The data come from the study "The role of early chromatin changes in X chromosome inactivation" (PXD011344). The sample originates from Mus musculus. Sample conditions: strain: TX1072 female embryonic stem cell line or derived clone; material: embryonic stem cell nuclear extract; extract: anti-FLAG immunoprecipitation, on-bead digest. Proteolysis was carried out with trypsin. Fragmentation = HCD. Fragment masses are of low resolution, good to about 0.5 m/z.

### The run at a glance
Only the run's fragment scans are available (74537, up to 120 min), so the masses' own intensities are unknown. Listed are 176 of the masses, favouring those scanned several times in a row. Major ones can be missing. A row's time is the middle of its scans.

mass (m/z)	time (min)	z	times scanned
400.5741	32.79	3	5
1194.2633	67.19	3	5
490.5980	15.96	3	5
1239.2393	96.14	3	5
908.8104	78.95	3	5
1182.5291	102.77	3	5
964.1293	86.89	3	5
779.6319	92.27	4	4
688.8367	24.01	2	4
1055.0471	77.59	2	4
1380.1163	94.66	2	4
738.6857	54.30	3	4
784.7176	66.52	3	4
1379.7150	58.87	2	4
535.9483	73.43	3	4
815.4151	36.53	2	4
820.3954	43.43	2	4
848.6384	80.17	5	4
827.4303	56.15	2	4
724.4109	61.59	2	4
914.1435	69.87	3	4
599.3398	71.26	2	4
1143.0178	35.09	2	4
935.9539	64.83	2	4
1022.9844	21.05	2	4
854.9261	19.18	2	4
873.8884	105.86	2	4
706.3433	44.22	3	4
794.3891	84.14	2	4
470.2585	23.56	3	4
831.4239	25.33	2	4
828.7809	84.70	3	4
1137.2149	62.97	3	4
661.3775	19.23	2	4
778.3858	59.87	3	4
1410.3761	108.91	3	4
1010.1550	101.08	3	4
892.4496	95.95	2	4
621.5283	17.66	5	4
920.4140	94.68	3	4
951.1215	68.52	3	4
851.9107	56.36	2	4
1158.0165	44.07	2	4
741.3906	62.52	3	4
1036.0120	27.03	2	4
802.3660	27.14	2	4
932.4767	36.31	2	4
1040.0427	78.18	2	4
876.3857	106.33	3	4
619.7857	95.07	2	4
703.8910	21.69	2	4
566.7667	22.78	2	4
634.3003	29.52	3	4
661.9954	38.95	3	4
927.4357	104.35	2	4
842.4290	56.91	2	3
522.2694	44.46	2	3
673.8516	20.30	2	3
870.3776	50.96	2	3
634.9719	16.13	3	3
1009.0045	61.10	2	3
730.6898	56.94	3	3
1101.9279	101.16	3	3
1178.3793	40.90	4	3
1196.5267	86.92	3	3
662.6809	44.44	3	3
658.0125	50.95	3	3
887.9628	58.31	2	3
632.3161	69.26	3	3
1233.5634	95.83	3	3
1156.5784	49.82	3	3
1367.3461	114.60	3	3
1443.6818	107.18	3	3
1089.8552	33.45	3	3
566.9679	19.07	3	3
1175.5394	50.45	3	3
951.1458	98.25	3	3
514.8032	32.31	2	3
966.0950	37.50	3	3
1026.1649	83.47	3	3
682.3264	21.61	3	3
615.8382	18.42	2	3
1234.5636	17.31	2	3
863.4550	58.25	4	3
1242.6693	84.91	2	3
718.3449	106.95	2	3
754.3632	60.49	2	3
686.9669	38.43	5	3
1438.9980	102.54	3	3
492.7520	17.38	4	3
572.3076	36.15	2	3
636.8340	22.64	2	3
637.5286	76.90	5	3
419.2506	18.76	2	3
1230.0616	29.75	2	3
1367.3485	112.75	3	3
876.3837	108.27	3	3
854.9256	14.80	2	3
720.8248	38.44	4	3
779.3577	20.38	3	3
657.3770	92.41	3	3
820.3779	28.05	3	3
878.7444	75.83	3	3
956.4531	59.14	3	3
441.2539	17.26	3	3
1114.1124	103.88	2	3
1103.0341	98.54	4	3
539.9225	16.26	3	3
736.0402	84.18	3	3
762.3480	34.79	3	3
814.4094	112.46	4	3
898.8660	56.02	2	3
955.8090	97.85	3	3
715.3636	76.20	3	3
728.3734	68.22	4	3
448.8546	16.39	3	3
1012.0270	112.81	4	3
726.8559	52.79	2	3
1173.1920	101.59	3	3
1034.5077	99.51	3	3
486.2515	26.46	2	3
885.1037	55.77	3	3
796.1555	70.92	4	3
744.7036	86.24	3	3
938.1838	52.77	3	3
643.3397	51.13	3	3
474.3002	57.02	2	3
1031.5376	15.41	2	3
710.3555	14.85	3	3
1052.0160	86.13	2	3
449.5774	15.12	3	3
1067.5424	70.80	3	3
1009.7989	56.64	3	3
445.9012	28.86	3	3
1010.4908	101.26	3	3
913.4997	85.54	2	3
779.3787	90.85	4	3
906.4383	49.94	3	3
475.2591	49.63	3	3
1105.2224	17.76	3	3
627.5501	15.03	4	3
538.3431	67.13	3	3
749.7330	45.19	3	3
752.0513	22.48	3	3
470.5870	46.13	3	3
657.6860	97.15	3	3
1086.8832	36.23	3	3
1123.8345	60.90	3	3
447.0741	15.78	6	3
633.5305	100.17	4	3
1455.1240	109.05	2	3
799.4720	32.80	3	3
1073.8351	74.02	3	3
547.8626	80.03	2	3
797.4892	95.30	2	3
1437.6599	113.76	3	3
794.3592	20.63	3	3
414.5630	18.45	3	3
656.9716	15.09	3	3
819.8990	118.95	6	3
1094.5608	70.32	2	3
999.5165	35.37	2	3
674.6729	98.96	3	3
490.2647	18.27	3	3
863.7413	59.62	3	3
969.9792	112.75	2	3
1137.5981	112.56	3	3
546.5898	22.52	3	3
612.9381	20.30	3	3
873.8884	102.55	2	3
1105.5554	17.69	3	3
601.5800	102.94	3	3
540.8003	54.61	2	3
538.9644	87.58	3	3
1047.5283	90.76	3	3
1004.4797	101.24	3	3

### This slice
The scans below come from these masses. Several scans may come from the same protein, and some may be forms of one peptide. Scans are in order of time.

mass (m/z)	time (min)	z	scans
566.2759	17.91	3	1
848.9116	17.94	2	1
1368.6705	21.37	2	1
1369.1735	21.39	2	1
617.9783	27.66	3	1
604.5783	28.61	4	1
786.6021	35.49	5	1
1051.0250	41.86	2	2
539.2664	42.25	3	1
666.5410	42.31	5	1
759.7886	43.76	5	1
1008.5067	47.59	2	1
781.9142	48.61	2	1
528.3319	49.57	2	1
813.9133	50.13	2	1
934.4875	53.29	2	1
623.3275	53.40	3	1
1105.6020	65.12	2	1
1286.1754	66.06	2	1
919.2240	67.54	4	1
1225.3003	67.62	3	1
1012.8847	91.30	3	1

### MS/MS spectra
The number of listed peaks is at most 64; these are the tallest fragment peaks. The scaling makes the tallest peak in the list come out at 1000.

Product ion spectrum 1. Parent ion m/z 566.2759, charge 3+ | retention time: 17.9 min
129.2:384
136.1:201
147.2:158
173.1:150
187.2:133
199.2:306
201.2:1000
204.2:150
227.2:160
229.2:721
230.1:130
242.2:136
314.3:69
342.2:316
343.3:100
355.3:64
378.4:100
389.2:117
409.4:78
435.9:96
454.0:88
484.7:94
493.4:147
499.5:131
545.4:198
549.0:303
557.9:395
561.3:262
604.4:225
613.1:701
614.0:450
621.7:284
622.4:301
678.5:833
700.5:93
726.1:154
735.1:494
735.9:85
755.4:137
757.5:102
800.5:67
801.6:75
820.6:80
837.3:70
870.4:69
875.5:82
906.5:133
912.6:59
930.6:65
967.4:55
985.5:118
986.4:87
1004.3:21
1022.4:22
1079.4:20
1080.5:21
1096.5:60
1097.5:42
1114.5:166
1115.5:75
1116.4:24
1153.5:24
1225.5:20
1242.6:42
Match: DLLLQEDDGHGDGKGK
Confidence: 99%
Source protein: Protein Daple (Ccdc88c, Q6VGS5)
Annotated peaks:
- 129.2: y1-H2O
- 147.2: y1
- 187.2: y2-NH3
- 201.2: a2
- 204.2: y2
- 229.2: b2
- 342.2: b3
- 378.4: y8 2+
- 389.2: y4
- 435.9: y9 2+
- 493.4: y10 2+
- 549.0: y11-H2O 2+
- 557.9: y11 2+
- 561.3: y6
- 621.7: y12 2+
- 678.5: y13 2+
- 726.1: y14-H2O 2+
- 735.1: y14 2+
- 755.4: y8
- 870.4: y9
- 967.4: y10-H2O
- 985.5: y10
- 986.4: y10 isotope
- 1096.5: y11-H2O
- 1114.5: y11
- 1115.5: y11 isotope
- 1225.5: y12-NH3
- 1242.6: y12

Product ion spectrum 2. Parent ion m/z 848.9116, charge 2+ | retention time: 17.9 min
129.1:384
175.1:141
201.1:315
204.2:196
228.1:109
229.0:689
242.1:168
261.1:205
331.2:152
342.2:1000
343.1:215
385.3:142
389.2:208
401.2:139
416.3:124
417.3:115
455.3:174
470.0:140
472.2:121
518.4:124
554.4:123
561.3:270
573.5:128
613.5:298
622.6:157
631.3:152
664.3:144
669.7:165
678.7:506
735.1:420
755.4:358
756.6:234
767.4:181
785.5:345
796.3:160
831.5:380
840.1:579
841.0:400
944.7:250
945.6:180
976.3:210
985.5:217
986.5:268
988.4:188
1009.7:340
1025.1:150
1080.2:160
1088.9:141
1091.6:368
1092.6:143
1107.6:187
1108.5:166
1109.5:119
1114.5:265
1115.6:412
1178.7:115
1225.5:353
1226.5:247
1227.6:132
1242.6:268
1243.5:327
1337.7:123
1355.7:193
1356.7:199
The same neutral mass as scan 1, in a different charge state and at about the same time. Recurring here: scan 1's y4, y6, y8, y10, y11, y12, y13 2+ and y14 2+.
Match: DLLLQEDDGHGDGKGK
Confidence: 99%
Source protein: Protein Daple (Ccdc88c, Q6VGS5)
Annotated peaks:
- 129.1: y1-H2O
- 201.1: a2
- 204.2: y2
- 229.0: b2
- 342.2: b3
- 389.2: y4
- 455.3: b4
- 561.3: y6
- 678.7: y13 2+
- 735.1: y14 2+
- 755.4: y8
- 840.1: precursor-H2O 2+
- 985.5: y10
- 1114.5: y11
- 1225.5: y12-NH3
- 1226.5: y12-NH3 isotope
- 1242.6: y12
- 1355.7: y13
- 1356.7: y13 isotope

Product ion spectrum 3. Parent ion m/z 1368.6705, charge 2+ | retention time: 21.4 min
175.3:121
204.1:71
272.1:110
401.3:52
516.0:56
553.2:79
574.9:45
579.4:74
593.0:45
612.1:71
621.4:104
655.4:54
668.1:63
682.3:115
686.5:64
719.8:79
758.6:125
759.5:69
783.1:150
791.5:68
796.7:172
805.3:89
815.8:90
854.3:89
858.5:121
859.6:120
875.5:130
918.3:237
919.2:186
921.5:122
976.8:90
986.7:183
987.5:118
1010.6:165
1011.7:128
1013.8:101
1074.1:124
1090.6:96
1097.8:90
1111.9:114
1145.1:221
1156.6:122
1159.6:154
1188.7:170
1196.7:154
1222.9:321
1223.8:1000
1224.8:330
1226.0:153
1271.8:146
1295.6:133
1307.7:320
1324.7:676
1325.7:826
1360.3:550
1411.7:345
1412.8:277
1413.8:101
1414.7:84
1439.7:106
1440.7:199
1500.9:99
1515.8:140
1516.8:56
Match: VTSHQEKEAWEPSHKEATMELLR
Confidence: 90%
Source protein: Protein Daple (Ccdc88c, Q6VGS5)
Annotated peaks:
- 175.3: y1
- 401.3: y3
- 553.2: b5
- 682.3: b6
- 921.5: b8-H2O
- 1010.6: b9
- 1011.7: b9 isotope
- 1090.6: y9
- 1156.6: y19 2+
- 1196.7: b10
- 1307.7: b11-H2O
- 1325.7: b11
- 1411.7: y12
- 1412.8: y12 isotope

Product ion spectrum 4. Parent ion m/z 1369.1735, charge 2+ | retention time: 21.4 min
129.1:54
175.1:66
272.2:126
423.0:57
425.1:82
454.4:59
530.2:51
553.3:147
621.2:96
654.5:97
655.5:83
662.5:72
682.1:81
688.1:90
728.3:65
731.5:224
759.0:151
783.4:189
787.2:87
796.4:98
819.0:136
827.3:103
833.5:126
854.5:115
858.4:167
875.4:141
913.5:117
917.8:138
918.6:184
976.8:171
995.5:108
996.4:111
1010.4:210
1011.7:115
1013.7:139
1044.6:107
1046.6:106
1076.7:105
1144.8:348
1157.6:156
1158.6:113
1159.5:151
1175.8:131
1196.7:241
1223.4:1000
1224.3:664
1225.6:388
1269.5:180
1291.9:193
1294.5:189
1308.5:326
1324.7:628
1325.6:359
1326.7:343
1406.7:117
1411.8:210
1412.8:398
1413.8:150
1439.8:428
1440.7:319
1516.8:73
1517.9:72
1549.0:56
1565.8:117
Match: VTSHQEKEAWEPSHKEATMELLR isolated at M+1
Confidence: 90%
Source protein: Protein Daple (Ccdc88c, Q6VGS5)
Annotated peaks:
- 175.1: y1
- 425.1: b4
- 530.2: y4
- 553.3: b5
- 654.5: a6 or b11-H2O 2+
- 682.1: b6
- 833.5: y7
- 1010.4: b9
- 1196.7: b10
- 1308.5: b11-NH3
- 1411.8: y12

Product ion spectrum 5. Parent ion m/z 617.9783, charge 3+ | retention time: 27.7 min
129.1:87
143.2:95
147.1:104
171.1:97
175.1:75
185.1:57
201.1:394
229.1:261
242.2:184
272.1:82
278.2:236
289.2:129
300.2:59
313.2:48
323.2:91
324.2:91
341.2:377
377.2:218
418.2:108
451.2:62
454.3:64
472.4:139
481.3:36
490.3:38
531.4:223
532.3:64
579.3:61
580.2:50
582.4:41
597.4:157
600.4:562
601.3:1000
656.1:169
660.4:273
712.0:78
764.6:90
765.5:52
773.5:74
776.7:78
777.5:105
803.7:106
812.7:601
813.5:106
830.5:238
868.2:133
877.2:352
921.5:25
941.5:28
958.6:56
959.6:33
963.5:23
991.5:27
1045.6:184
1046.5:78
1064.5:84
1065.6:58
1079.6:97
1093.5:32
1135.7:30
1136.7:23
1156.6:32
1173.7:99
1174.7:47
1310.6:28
Match: VEALEHQSQGLELENR
Confidence: 99%
Source protein: Protein Daple (Ccdc88c, Q6VGS5)
Annotated peaks:
- 175.1: y1
- 201.1: a2
- 229.1: b2
- 272.1: a3 or y2-NH3
- 289.2: y2
- 300.2: b3
- 418.2: y3
- 531.4: y4
- 532.3: y4 isotope
- 656.1: y11 2+
- 660.4: y5
- 803.7: y14-H2O 2+
- 812.7: y14 2+
- 830.5: y7
- 877.2: y15 2+
- 941.5: y8-NH3
- 958.6: y8
- 959.6: y8 isotope
- 1045.6: y9
- 1046.5: y9 isotope
- 1079.6: b10
- 1156.6: y10-NH3
- 1173.7: y10
- 1310.6: y11

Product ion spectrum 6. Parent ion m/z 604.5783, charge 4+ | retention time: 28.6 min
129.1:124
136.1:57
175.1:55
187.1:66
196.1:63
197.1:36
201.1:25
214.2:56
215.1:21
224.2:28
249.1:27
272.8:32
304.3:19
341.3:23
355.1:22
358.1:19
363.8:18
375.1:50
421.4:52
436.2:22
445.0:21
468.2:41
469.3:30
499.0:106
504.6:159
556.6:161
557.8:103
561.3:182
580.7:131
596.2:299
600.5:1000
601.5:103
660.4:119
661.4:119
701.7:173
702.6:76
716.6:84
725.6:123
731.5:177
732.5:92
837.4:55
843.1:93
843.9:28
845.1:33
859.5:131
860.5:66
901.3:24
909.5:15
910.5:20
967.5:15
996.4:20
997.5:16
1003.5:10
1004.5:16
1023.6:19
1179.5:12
Match: QIKDLEQEKGHLHQAVWSLR
Confidence: 99%
Source protein: Protein Daple (Ccdc88c, Q6VGS5)
Annotated peaks:
- 175.1: y1
- 214.2: a2
- 224.2: b2-H2O
- 375.1: y3
- 499.0: y8 2+
- 561.3: y4
- 600.5: precursor-H2O 4+
- 660.4: y5
- 716.6: y12 2+
- 725.6: y18 3+
- 731.5: y6
- 732.5: y6 isotope
- 837.4: b7-H2O
- 843.1: b14 2+
- 845.1: y14 2+
- 859.5: y7
- 860.5: y7 isotope

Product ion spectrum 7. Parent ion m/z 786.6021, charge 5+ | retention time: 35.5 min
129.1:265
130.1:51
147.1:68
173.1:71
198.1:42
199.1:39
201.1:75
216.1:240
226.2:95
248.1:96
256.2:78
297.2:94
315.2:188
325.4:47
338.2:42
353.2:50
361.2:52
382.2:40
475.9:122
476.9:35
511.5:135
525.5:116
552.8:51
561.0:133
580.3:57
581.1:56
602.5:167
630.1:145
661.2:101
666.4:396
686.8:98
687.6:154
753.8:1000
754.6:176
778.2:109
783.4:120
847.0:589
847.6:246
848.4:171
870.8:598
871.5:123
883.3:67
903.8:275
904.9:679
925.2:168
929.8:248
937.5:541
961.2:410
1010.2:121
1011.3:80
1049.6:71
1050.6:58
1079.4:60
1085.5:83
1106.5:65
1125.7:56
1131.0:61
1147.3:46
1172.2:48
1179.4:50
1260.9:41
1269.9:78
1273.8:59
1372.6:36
Match: SKVPQHSGEVATVAPVRPGLGTSEGDGGPGHGYSEGLLTK
Confidence: 90%
Source protein: Protein Daple (Ccdc88c, Q6VGS5)
Annotated peaks:
- 129.1: y1-H2O
- 147.1: y1
- 198.1: b2-H2O
- 216.1: b2
- 248.1: y2
- 297.2: b3-H2O
- 315.2: b3
- 361.2: y3
- 475.9: b9 2+
- 525.5: b10 2+
- 552.8: y10 2+
- 561.0: b11 2+
- 630.1: y12 2+
- 661.2: b13 2+
- 686.8: y14 2+
- 847.0: y26 3+
- 870.8: y27 3+
- 903.8: y28 3+
- 937.5: y29 3+
- 961.2: y30 3+
- 1049.6: b10
- 1050.6: b10 isotope
- 1372.6: y14

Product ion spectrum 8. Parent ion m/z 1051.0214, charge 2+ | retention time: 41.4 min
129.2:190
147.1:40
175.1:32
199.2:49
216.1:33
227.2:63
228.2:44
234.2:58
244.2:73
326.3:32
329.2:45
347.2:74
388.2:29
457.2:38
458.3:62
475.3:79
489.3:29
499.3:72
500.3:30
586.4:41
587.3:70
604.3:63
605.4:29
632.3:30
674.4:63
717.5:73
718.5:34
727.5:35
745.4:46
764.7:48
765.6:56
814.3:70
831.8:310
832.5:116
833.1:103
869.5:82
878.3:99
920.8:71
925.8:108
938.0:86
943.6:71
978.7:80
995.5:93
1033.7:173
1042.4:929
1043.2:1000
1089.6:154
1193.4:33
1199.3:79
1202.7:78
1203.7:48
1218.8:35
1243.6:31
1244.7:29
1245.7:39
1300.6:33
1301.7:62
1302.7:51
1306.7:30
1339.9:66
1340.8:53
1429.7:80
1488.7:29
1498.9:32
Match: QSMKESAHLGWELEQLSK
Confidence: 99%
Source protein: Protein Daple (Ccdc88c, Q6VGS5)
Annotated peaks:
- 129.2: y1-H2O
- 147.1: y1
- 199.2: b2-NH3
- 234.2: y2
- 329.2: b3-H2O
- 674.4: b6-NH3
- 717.5: y6
- 718.5: y6 isotope
- 745.4: b7-NH3
- 878.3: y15 2+ or b15 2+
- 943.6: y16 2+
- 995.5: b9-NH3
- 1042.4: precursor-H2O 2+
- 1089.6: y9
- 1202.7: y10
- 1203.7: y10 isotope
- 1339.9: y11
- 1340.8: y11 isotope

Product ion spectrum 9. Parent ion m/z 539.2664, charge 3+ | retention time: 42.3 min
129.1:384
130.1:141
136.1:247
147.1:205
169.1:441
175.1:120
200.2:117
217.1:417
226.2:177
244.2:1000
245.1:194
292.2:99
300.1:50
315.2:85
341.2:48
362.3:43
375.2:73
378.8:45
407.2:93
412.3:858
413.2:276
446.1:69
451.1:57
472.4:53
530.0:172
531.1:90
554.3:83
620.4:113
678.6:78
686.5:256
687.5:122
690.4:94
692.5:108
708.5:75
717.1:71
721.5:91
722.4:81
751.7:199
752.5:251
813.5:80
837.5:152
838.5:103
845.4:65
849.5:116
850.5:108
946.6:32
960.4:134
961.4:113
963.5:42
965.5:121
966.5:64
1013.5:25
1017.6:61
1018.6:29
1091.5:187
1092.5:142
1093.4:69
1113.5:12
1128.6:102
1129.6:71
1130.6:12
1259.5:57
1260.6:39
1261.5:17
Match: IMDQYKFYDPAPK
Confidence: 99%
Source protein: Protein Daple (Ccdc88c, Q6VGS5)
Annotated peaks:
- 129.1: y1-H2O
- 136.1: Imm-Y
- 147.1: y1
- 217.1: a2
- 226.2: y2-H2O
- 244.2: y2
- 315.2: y3
- 412.3: y4
- 413.2: y4 isotope
- 686.5: y11 2+
- 690.4: y6
- 751.7: y12 2+
- 837.5: y7
- 838.5: y7 isotope
- 965.5: y8
- 966.5: y8 isotope
- 1128.6: y9
- 1129.6: y9 isotope

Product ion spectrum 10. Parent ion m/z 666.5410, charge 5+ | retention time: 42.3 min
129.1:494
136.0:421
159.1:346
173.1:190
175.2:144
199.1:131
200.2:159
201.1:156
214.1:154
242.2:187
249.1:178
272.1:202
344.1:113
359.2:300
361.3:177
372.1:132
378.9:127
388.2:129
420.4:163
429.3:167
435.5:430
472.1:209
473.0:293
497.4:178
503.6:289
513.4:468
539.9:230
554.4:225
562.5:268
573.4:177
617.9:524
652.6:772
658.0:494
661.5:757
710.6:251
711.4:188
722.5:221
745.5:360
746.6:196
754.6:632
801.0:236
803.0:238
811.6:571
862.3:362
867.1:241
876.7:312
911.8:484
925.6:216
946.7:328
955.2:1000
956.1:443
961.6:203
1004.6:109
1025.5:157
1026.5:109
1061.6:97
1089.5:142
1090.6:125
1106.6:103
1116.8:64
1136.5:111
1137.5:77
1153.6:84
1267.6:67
Match: KSERLELSYQSVSAENLQLQHSLESSTHK
Confidence: 99%
Source protein: Protein Daple (Ccdc88c, Q6VGS5)
Annotated peaks:
- 129.1: y1-H2O
- 136.0: Imm-Y
- 173.1: b3 2+
- 199.1: b2-NH3
- 372.1: b6 2+
- 472.1: y4
- 513.4: y9 2+
- 617.9: b10 2+
- 661.5: b11 2+
- 754.6: b13 2+ or y13 2+
- 811.6: y14 2+
- 867.1: y15-H2O 2+
- 911.8: y16 2+ or b16 2+
- 925.6: b8-H2O
- 955.2: y17 2+
- 1004.6: y18 2+
- 1025.5: y9
- 1026.5: y9 isotope
- 1089.5: b9-NH3
- 1090.6: b9-NH3 isotope
- 1106.6: b9
- 1136.5: y10-NH3
- 1137.5: y10-NH3 isotope
- 1153.6: y10

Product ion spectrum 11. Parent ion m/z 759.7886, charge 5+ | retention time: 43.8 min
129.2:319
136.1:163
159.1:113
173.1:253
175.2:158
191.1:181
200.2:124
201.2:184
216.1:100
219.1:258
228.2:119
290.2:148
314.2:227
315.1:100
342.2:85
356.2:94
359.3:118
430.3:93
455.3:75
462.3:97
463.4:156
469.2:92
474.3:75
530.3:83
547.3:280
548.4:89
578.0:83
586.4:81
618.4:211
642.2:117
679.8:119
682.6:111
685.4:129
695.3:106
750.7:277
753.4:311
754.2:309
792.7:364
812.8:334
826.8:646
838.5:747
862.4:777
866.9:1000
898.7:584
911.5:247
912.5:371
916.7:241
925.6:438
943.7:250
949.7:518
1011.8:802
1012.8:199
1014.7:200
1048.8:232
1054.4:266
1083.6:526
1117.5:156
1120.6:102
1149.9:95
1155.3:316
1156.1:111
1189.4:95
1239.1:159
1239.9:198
Match: MSINTSEGQQLKPGHYVKPNLRPSEAEALAGMPSR isolated at M+1
Confidence: 90%
Source protein: Protein Daple (Ccdc88c, Q6VGS5)
Annotated peaks:
- 136.1: Imm-Y
- 175.2: y1
- 191.1: a2
- 201.2: b2-H2O
- 219.1: b2
- 314.2: b3-H2O
- 342.2: y3-NH3
- 359.3: y3
- 530.3: b5-NH3 or y5-NH3
- 547.3: y5 or b5
- 618.4: y6
- 642.2: y18 3+
- 826.8: y23 3+
- 898.7: y17 2+
- 949.7: y26 3+
- 1048.8: b19 2+
- 1054.4: y29 3+
- 1083.6: y30 3+ or b30 3+
- 1155.3: y32 3+
- 1239.1: y23 2+

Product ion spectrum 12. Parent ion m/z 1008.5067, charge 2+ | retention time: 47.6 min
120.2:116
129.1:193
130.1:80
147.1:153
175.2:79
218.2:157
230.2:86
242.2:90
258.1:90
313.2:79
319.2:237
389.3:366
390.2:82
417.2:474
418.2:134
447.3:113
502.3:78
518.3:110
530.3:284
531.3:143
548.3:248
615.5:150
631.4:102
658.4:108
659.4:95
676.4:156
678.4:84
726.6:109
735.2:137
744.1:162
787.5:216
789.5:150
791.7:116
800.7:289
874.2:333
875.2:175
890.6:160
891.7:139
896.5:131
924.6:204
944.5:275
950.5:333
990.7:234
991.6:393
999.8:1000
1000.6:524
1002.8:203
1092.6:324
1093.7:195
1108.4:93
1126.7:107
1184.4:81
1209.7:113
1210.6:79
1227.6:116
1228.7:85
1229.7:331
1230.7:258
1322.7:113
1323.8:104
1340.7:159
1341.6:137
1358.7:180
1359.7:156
Match: [-17.0265]-QSAFLQEHTTTLQTQTAK
Confidence: 99%
Source protein: Protein Daple (Ccdc88c, Q6VGS5)
Annotated peaks:
- 120.2: Imm-F
- 129.1: y1-H2O
- 147.1: y1
- 218.2: y2
- 242.2: a3
- 319.2: y3
- 389.3: a4
- 417.2: b4
- 418.2: b4 isotope
- 447.3: y4
- 502.3: a5
- 530.3: b5
- 548.3: y5
- 615.5: y11 2+
- 658.4: b6
- 676.4: y6
- 744.1: y13 2+
- 787.5: b7
- 789.5: y7
- 800.7: y14 2+
- 874.2: y15 2+
- 890.6: y8
- 896.5: a8
- 924.6: b8
- 991.6: y9
- 999.8: precursor-H2O 2+
- 1092.6: y10
- 1093.7: y10 isotope
- 1126.7: b10
- 1209.7: b11-H2O
- 1227.6: b11
- 1228.7: b11 isotope
- 1229.7: y11
- 1230.7: y11 isotope
- 1322.7: b12-H2O
- 1323.8: b12-H2O isotope
- 1340.7: b12
- 1341.6: b12 isotope
- 1358.7: y12
- 1359.7: y12 isotope

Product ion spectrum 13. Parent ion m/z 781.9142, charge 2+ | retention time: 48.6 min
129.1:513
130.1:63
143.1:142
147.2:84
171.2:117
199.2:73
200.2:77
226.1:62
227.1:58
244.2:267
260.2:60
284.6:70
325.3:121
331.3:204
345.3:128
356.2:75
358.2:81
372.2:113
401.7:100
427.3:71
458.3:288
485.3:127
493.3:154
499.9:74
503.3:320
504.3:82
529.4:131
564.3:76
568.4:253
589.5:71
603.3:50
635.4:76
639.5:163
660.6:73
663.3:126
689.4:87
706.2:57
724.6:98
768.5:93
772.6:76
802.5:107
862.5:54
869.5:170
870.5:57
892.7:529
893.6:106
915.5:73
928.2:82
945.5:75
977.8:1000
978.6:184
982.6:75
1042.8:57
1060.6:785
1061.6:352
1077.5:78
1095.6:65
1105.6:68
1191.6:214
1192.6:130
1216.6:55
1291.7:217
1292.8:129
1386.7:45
Match: DGAKMPTSFVAPTIK
Confidence: 99%
Source protein: Protein Daple (Ccdc88c, Q6VGS5)
Annotated peaks:
- 129.1: y1-H2O
- 147.2: y1
- 226.1: b3-H2O
- 244.2: b3
- 260.2: y2
- 372.2: b4
- 458.3: y4
- 485.3: b5-H2O
- 503.3: b5
- 504.3: b5 isotope
- 529.4: y5
- 660.6: y12 2+
- 724.6: y14 2+
- 862.5: y8
- 945.5: y9-H2O
- 1042.8: y10-H2O
- 1060.6: y10
- 1061.6: y10 isotope
- 1105.6: b11
- 1191.6: y11
- 1192.6: y11 isotope

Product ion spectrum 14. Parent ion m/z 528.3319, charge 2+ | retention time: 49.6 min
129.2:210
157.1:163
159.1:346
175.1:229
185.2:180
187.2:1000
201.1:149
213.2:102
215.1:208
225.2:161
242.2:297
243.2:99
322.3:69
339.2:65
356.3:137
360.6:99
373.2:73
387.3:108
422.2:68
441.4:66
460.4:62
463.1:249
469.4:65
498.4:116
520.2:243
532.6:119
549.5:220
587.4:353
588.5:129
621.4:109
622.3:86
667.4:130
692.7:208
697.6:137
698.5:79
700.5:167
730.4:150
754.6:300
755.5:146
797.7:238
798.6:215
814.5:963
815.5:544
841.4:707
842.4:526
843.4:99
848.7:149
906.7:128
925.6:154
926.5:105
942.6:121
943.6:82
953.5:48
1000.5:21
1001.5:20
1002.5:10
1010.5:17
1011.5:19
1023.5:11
Match: IQNLSILVR
Confidence: 99%
Source protein: Protein Daple (Ccdc88c, Q6VGS5)
Annotated peaks:
- 157.1: y1-H2O
- 175.1: y1
- 225.2: b2-NH3
- 242.2: b2
- 339.2: b3-NH3
- 356.3: b3
- 387.3: y3
- 469.4: b4
- 587.4: y5
- 588.5: y5 isotope
- 700.5: y6
- 814.5: y7
- 815.5: y7 isotope
- 925.6: y8-NH3
- 926.5: y8-NH3 isotope
- 942.6: y8
- 943.6: y8 isotope

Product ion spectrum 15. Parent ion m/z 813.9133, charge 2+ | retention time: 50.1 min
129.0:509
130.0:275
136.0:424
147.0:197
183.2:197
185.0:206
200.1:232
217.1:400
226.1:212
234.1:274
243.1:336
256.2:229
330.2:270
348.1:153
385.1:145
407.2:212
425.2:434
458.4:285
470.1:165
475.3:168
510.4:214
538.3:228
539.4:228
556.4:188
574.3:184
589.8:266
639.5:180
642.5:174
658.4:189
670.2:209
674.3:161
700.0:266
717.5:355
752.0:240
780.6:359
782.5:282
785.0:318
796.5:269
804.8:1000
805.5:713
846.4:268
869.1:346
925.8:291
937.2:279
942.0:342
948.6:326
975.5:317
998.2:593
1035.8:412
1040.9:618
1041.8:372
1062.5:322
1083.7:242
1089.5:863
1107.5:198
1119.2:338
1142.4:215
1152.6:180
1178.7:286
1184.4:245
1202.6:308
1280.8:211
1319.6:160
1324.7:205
Against scan 8, the neutral mass is about 474.22 Da lighter. Shared peaks include that scan's y1, y2, y6, y9 and y10.
Match: ESAHLGWELEQLSK
Confidence: 99%
Source protein: Protein Daple (Ccdc88c, Q6VGS5)
Annotated peaks:
- 129.0: y1-H2O
- 147.0: y1
- 217.1: b2
- 234.1: y2
- 330.2: y3-NH3
- 407.2: b4-H2O
- 425.2: b4
- 458.4: y4-NH3
- 475.3: y4
- 538.3: b5
- 717.5: y6
- 804.8: precursor-H2O 2+
- 846.4: y7
- 1089.5: y9
- 1152.6: b10
- 1202.6: y10

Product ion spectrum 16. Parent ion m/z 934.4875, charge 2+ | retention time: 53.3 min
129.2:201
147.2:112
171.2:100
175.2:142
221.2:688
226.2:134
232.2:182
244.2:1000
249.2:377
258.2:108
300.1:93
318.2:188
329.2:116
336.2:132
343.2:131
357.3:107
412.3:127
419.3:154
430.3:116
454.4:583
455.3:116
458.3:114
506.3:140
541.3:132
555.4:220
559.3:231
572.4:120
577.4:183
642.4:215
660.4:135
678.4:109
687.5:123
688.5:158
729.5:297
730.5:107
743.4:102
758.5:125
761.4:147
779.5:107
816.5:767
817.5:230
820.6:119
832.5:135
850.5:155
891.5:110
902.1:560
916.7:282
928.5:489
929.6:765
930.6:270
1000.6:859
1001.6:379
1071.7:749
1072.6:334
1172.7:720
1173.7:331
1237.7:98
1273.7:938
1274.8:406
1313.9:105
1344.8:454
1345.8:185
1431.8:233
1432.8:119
Match: TFSTSATTAALSSSTPIPK
Confidence: 99%
Source protein: Protein Daple (Ccdc88c, Q6VGS5)
Annotated peaks:
- 129.2: y1-H2O
- 147.2: y1
- 221.2: a2
- 226.2: y2-H2O
- 244.2: y2
- 249.2: b2
- 318.2: b3-H2O
- 336.2: b3
- 357.3: y3
- 419.3: b4-H2O
- 454.4: y4
- 455.3: y4 isotope
- 506.3: b5-H2O
- 555.4: y5
- 577.4: b6-H2O
- 642.4: y6
- 678.4: b7-H2O
- 729.5: y7
- 730.5: y7 isotope
- 779.5: b8-H2O
- 816.5: y8
- 817.5: y8 isotope
- 850.5: b9-H2O
- 929.6: y9
- 930.6: y9 isotope
- 1000.6: y10
- 1001.6: y10 isotope
- 1071.7: y11
- 1072.6: y11 isotope
- 1172.7: y12
- 1173.7: y12 isotope
- 1273.7: y13
- 1274.8: y13 isotope
- 1344.8: y14
- 1345.8: y14 isotope
- 1431.8: y15
- 1432.8: y15 isotope

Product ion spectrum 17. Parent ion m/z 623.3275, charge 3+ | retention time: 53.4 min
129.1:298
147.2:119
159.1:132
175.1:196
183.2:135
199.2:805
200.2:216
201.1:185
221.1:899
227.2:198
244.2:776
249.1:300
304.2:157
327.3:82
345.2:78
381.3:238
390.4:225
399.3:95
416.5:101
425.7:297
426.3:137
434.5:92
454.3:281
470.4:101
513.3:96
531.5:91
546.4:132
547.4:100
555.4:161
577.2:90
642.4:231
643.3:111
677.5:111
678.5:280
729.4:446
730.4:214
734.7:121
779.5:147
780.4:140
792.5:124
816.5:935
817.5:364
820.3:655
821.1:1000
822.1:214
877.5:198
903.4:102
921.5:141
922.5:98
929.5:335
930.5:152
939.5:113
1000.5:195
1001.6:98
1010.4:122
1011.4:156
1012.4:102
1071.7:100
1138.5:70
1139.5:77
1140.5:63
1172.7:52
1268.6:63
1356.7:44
The same neutral mass as scan 16, in a different charge state and at about the same time. The peaks in common include that scan's y5, y6, y7, y8, y9, y10, y11 and y12.
Match: TFSTSATTAALSSSTPIPK
Confidence: 99%
Source protein: Protein Daple (Ccdc88c, Q6VGS5)
Annotated peaks:
- 129.1: y1-H2O
- 147.2: y1
- 221.1: a2
- 227.2: y2-NH3
- 244.2: y2
- 249.1: b2
- 399.3: b8 2+
- 425.7: b9-H2O 2+
- 454.3: y4
- 470.4: b10 2+
- 555.4: y5
- 577.2: b6-H2O
- 642.4: y6
- 643.3: y6 isotope
- 729.4: y7
- 730.4: y7 isotope
- 816.5: y8
- 817.5: y8 isotope
- 929.5: y9
- 930.5: y9 isotope
- 939.5: b10
- 1000.5: y10
- 1001.6: y10 isotope
- 1071.7: y11
- 1139.5: b12
- 1140.5: b12 isotope
- 1172.7: y12

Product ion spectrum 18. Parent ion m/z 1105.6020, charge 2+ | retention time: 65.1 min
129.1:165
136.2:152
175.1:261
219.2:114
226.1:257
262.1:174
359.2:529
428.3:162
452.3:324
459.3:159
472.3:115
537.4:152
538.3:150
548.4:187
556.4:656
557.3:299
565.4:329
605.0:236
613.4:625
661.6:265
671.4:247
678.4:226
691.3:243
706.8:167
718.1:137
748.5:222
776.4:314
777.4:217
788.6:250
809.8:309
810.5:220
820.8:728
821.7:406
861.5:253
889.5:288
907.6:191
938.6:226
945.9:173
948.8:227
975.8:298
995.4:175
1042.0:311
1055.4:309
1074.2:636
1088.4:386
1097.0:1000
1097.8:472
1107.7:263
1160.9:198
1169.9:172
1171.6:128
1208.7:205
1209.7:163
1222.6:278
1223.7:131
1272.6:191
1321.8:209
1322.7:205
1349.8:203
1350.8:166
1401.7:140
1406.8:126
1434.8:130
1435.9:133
Match: FISEDRLPHLLLYGPPGTGK
Confidence: 99%
Source protein: Replication factor C subunit 5 (Rfc5, Q9D0F6)
Annotated peaks:
- 129.1: y1-H2O
- 136.2: Imm-Y
- 459.3: y5 or b4-H2O
- 556.4: y6
- 557.3: y6 isotope
- 605.0: b10 2+
- 613.4: y7
- 661.6: b11 2+
- 718.1: b12 2+
- 748.5: b6
- 776.4: y8
- 861.5: b7
- 889.5: y9
- 975.8: y18 2+
- 1097.0: precursor-H2O 2+
- 1208.7: b10
- 1209.7: b10 isotope
- 1321.8: b11
- 1322.7: b11 isotope
- 1349.8: y13
- 1350.8: y13 isotope
- 1434.8: b12
- 1435.9: b12 isotope

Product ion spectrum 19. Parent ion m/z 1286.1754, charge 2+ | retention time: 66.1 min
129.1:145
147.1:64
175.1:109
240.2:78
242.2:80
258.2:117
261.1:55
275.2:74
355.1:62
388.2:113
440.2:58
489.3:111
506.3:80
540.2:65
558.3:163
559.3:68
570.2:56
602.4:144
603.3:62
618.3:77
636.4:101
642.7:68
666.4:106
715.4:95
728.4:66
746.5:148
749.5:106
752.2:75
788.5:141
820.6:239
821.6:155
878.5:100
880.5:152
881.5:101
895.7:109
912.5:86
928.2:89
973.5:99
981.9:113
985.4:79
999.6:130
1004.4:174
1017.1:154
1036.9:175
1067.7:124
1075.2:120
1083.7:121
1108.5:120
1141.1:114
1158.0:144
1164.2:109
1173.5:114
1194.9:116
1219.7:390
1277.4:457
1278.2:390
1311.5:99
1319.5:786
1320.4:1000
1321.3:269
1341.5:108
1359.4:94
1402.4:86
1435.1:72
Match: EQLQHLETQNVSFSSQILTLQK
Confidence: 99%
Source protein: Protein Daple (Ccdc88c, Q6VGS5)
Annotated peaks:
- 129.1: y1-H2O
- 147.1: y1
- 240.2: b2-H2O
- 258.2: b2 or y2-NH3
- 275.2: y2
- 388.2: y3
- 489.3: y4
- 602.4: y5
- 603.3: y5 isotope
- 618.3: b5-H2O
- 636.4: b5
- 715.4: y6
- 749.5: b6
- 878.5: b7
- 985.4: b17 2+
- 1036.9: y18 2+
- 1277.4: precursor-H2O 2+
- 1320.4: b11
- 1321.3: b11 isotope

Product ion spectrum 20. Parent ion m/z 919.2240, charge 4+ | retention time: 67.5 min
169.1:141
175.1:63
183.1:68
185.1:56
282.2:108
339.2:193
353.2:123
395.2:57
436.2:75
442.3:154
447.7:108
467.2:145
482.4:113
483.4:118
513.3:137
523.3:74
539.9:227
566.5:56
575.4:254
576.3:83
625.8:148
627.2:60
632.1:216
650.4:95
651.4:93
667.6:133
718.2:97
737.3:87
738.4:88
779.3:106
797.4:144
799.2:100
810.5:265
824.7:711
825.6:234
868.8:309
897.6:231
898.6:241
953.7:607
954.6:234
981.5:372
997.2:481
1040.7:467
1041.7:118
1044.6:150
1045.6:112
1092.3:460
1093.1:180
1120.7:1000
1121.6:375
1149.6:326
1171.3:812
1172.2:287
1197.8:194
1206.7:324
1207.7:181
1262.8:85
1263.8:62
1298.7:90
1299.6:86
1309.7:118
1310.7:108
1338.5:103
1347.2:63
Match: LAPLQQSATAPALATGCSSGSNPQIQHFSPTVAPAVR
Confidence: 99%
Source protein: Protein Daple (Ccdc88c, Q6VGS5)
Annotated peaks:
- 175.1: y1
- 185.1: b2
- 282.2: b3
- 395.2: b4
- 442.3: y4
- 513.3: y5
- 523.3: b5
- 539.9: b11 2+
- 575.4: b12 2+
- 632.1: b13 2+
- 667.6: b14 2+
- 738.4: b7
- 810.5: y8
- 824.7: y15 2+
- 897.6: y9
- 898.6: y27 3+
- 953.7: y18 2+
- 981.5: b10
- 997.2: y19 2+
- 1040.7: y20 2+
- 1044.6: y10
- 1045.6: y10 isotope
- 1092.3: y21 2+
- 1120.7: y22 2+
- 1149.6: b12
- 1171.3: y23 2+
- 1197.8: y24-H2O 2+
- 1206.7: y24 2+
- 1262.8: b13
- 1263.8: b13 isotope
- 1298.7: y26 2+
- 1309.7: y12
- 1310.7: y12 isotope
- 1347.2: y27 2+

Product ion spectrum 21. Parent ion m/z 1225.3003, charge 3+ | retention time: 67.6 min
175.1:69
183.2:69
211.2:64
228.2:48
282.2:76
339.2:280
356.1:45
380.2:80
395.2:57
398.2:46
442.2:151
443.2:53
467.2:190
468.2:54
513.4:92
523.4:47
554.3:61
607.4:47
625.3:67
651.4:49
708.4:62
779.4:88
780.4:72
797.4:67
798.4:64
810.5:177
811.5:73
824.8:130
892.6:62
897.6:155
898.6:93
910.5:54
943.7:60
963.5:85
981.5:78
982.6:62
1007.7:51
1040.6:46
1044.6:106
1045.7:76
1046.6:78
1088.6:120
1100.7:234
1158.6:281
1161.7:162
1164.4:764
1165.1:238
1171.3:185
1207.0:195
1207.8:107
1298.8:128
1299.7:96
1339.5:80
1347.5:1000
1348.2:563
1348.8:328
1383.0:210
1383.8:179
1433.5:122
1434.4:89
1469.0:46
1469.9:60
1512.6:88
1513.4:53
The same neutral mass as scan 20, at another charge and at about the same time. Shared peaks include that scan's y9, y10, y15 2+, y20 2+, y23 2+, y24 2+, y26 2+ and y27 2+.
Match: LAPLQQSATAPALATGCSSGSNPQIQHFSPTVAPAVR
Confidence: 99%
Source protein: Protein Daple (Ccdc88c, Q6VGS5)
Annotated peaks:
- 175.1: y1
- 282.2: b3
- 395.2: b4
- 442.2: y4
- 443.2: y4 isotope
- 513.4: y5
- 523.4: b5
- 651.4: b6
- 810.5: y8
- 811.5: y8 isotope
- 824.8: y15 2+
- 892.6: b9-H2O
- 897.6: y9
- 898.6: y9 isotope
- 910.5: b9
- 963.5: b10-H2O
- 981.5: b10
- 982.6: b10 isotope
- 1040.6: y20 2+
- 1044.6: y10
- 1045.7: y10 isotope
- 1164.4: y35 3+
- 1171.3: y23 2+
- 1207.0: y24 2+
- 1298.8: y26 2+
- 1347.5: y27 2+
- 1383.0: y28 2+
- 1433.5: y29 2+
- 1469.0: y30 2+
- 1512.6: y31 2+

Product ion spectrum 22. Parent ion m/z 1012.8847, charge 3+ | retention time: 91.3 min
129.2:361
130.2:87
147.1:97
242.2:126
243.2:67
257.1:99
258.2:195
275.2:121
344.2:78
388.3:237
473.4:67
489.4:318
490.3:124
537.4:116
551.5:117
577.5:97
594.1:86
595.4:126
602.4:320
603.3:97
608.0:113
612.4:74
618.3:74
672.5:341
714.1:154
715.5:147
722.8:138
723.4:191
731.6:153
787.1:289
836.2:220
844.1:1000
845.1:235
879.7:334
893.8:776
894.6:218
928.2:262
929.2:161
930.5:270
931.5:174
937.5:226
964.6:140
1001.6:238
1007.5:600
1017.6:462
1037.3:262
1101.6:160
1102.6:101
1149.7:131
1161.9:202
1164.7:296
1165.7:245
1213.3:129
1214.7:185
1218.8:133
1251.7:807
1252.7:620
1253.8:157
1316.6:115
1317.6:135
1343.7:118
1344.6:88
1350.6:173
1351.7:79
Compared with scan 19, this peptide measures about 465.30 Da heavier. The peaks in common include scan 19's y1, y2, y3, y4, y5, y6 and y18 2+. Moved by the same mass: that scan's b6 to 1214.7 (b10 here), b7 to 1343.7 (b11 here).
Match: [-17.0265]-QLLKEQLQHLETQNVSFSSQILTLQK
Confidence: 99%
Source protein: Protein Daple (Ccdc88c, Q6VGS5)
Annotated peaks:
- 129.2: y1-H2O
- 147.1: y1
- 257.1: y2-H2O
- 258.2: y2-NH3
- 275.2: y2
- 388.3: y3
- 489.4: y4
- 490.3: y4 isotope
- 551.5: b9 2+
- 595.4: b5
- 602.4: y5
- 603.3: y5 isotope
- 608.0: b10 2+
- 672.5: b11 2+
- 715.5: y6
- 723.4: b6
- 787.1: b13 2+
- 844.1: b14 2+
- 893.8: b15 2+
- 928.2: b16-H2O 2+
- 930.5: y8
- 931.5: y8 isotope
- 964.6: b8
- 1001.6: b17-H2O 2+
- 1017.6: y9
- 1037.3: y18 2+
- 1101.6: b9 or y19 2+
- 1161.9: b20 2+
- 1164.7: y10
- 1165.7: y10 isotope
- 1214.7: b10
- 1251.7: y11
- 1252.7: y11 isotope
- 1343.7: b11
- 1344.6: b11 isotope
- 1350.6: y23 2+ or y12

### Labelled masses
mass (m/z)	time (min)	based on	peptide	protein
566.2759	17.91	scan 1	DLLLQEDDGHGDGKGK	Ccdc88c
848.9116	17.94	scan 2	DLLLQEDDGHGDGKGK	Ccdc88c
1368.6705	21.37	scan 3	VTSHQEKEAWEPSHKEATMELLR	Ccdc88c
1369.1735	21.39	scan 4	VTSHQEKEAWEPSHKEATMELLR isolated at M+1	Ccdc88c
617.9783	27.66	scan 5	VEALEHQSQGLELENR	Ccdc88c
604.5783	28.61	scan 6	QIKDLEQEKGHLHQAVWSLR	Ccdc88c
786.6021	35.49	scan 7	SKVPQHSGEVATVAPVRPGLGTSEGDGGPGHGYSEGLLTK	Ccdc88c
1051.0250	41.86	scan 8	QSMKESAHLGWELEQLSK	Ccdc88c
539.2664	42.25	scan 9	IMDQYKFYDPAPK	Ccdc88c
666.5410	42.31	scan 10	KSERLELSYQSVSAENLQLQHSLESSTHK	Ccdc88c
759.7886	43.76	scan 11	MSINTSEGQQLKPGHYVKPNLRPSEAEALAGMPSR isolated at M+1	Ccdc88c
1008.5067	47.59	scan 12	[-17.0265]-QSAFLQEHTTTLQTQTAK	Ccdc88c
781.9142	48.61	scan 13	DGAKMPTSFVAPTIK	Ccdc88c
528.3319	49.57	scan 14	IQNLSILVR	Ccdc88c
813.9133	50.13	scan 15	ESAHLGWELEQLSK	Ccdc88c
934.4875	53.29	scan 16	TFSTSATTAALSSSTPIPK	Ccdc88c
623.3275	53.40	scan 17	TFSTSATTAALSSSTPIPK	Ccdc88c
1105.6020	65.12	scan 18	FISEDRLPHLLLYGPPGTGK	Rfc5
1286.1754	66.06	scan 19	EQLQHLETQNVSFSSQILTLQK	Ccdc88c
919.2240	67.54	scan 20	LAPLQQSATAPALATGCSSGSNPQIQHFSPTVAPAVR	Ccdc88c
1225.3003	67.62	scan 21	LAPLQQSATAPALATGCSSGSNPQIQHFSPTVAPAVR	Ccdc88c
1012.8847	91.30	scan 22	[-17.0265]-QLLKEQLQHLETQNVSFSSQILTLQK	Ccdc88c

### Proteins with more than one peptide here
- Scans 1, 2, 3, 4, 5, 6, 7, 8, 9, 10, 11, 12, 13, 14, 15, 16, 17, 19, 20, 21 and 22: 17 peptides of Protein Daple (Ccdc88c, Q6VGS5). These scans cover residues 75-83, 424-441, 555-574, 658-673, 750-778, 940-955, 1023-1045, 1065-1108, 1379-1391, 1510-1528, 1712-1761, 1883-1919 and 1922-1961 of its 2009 residues.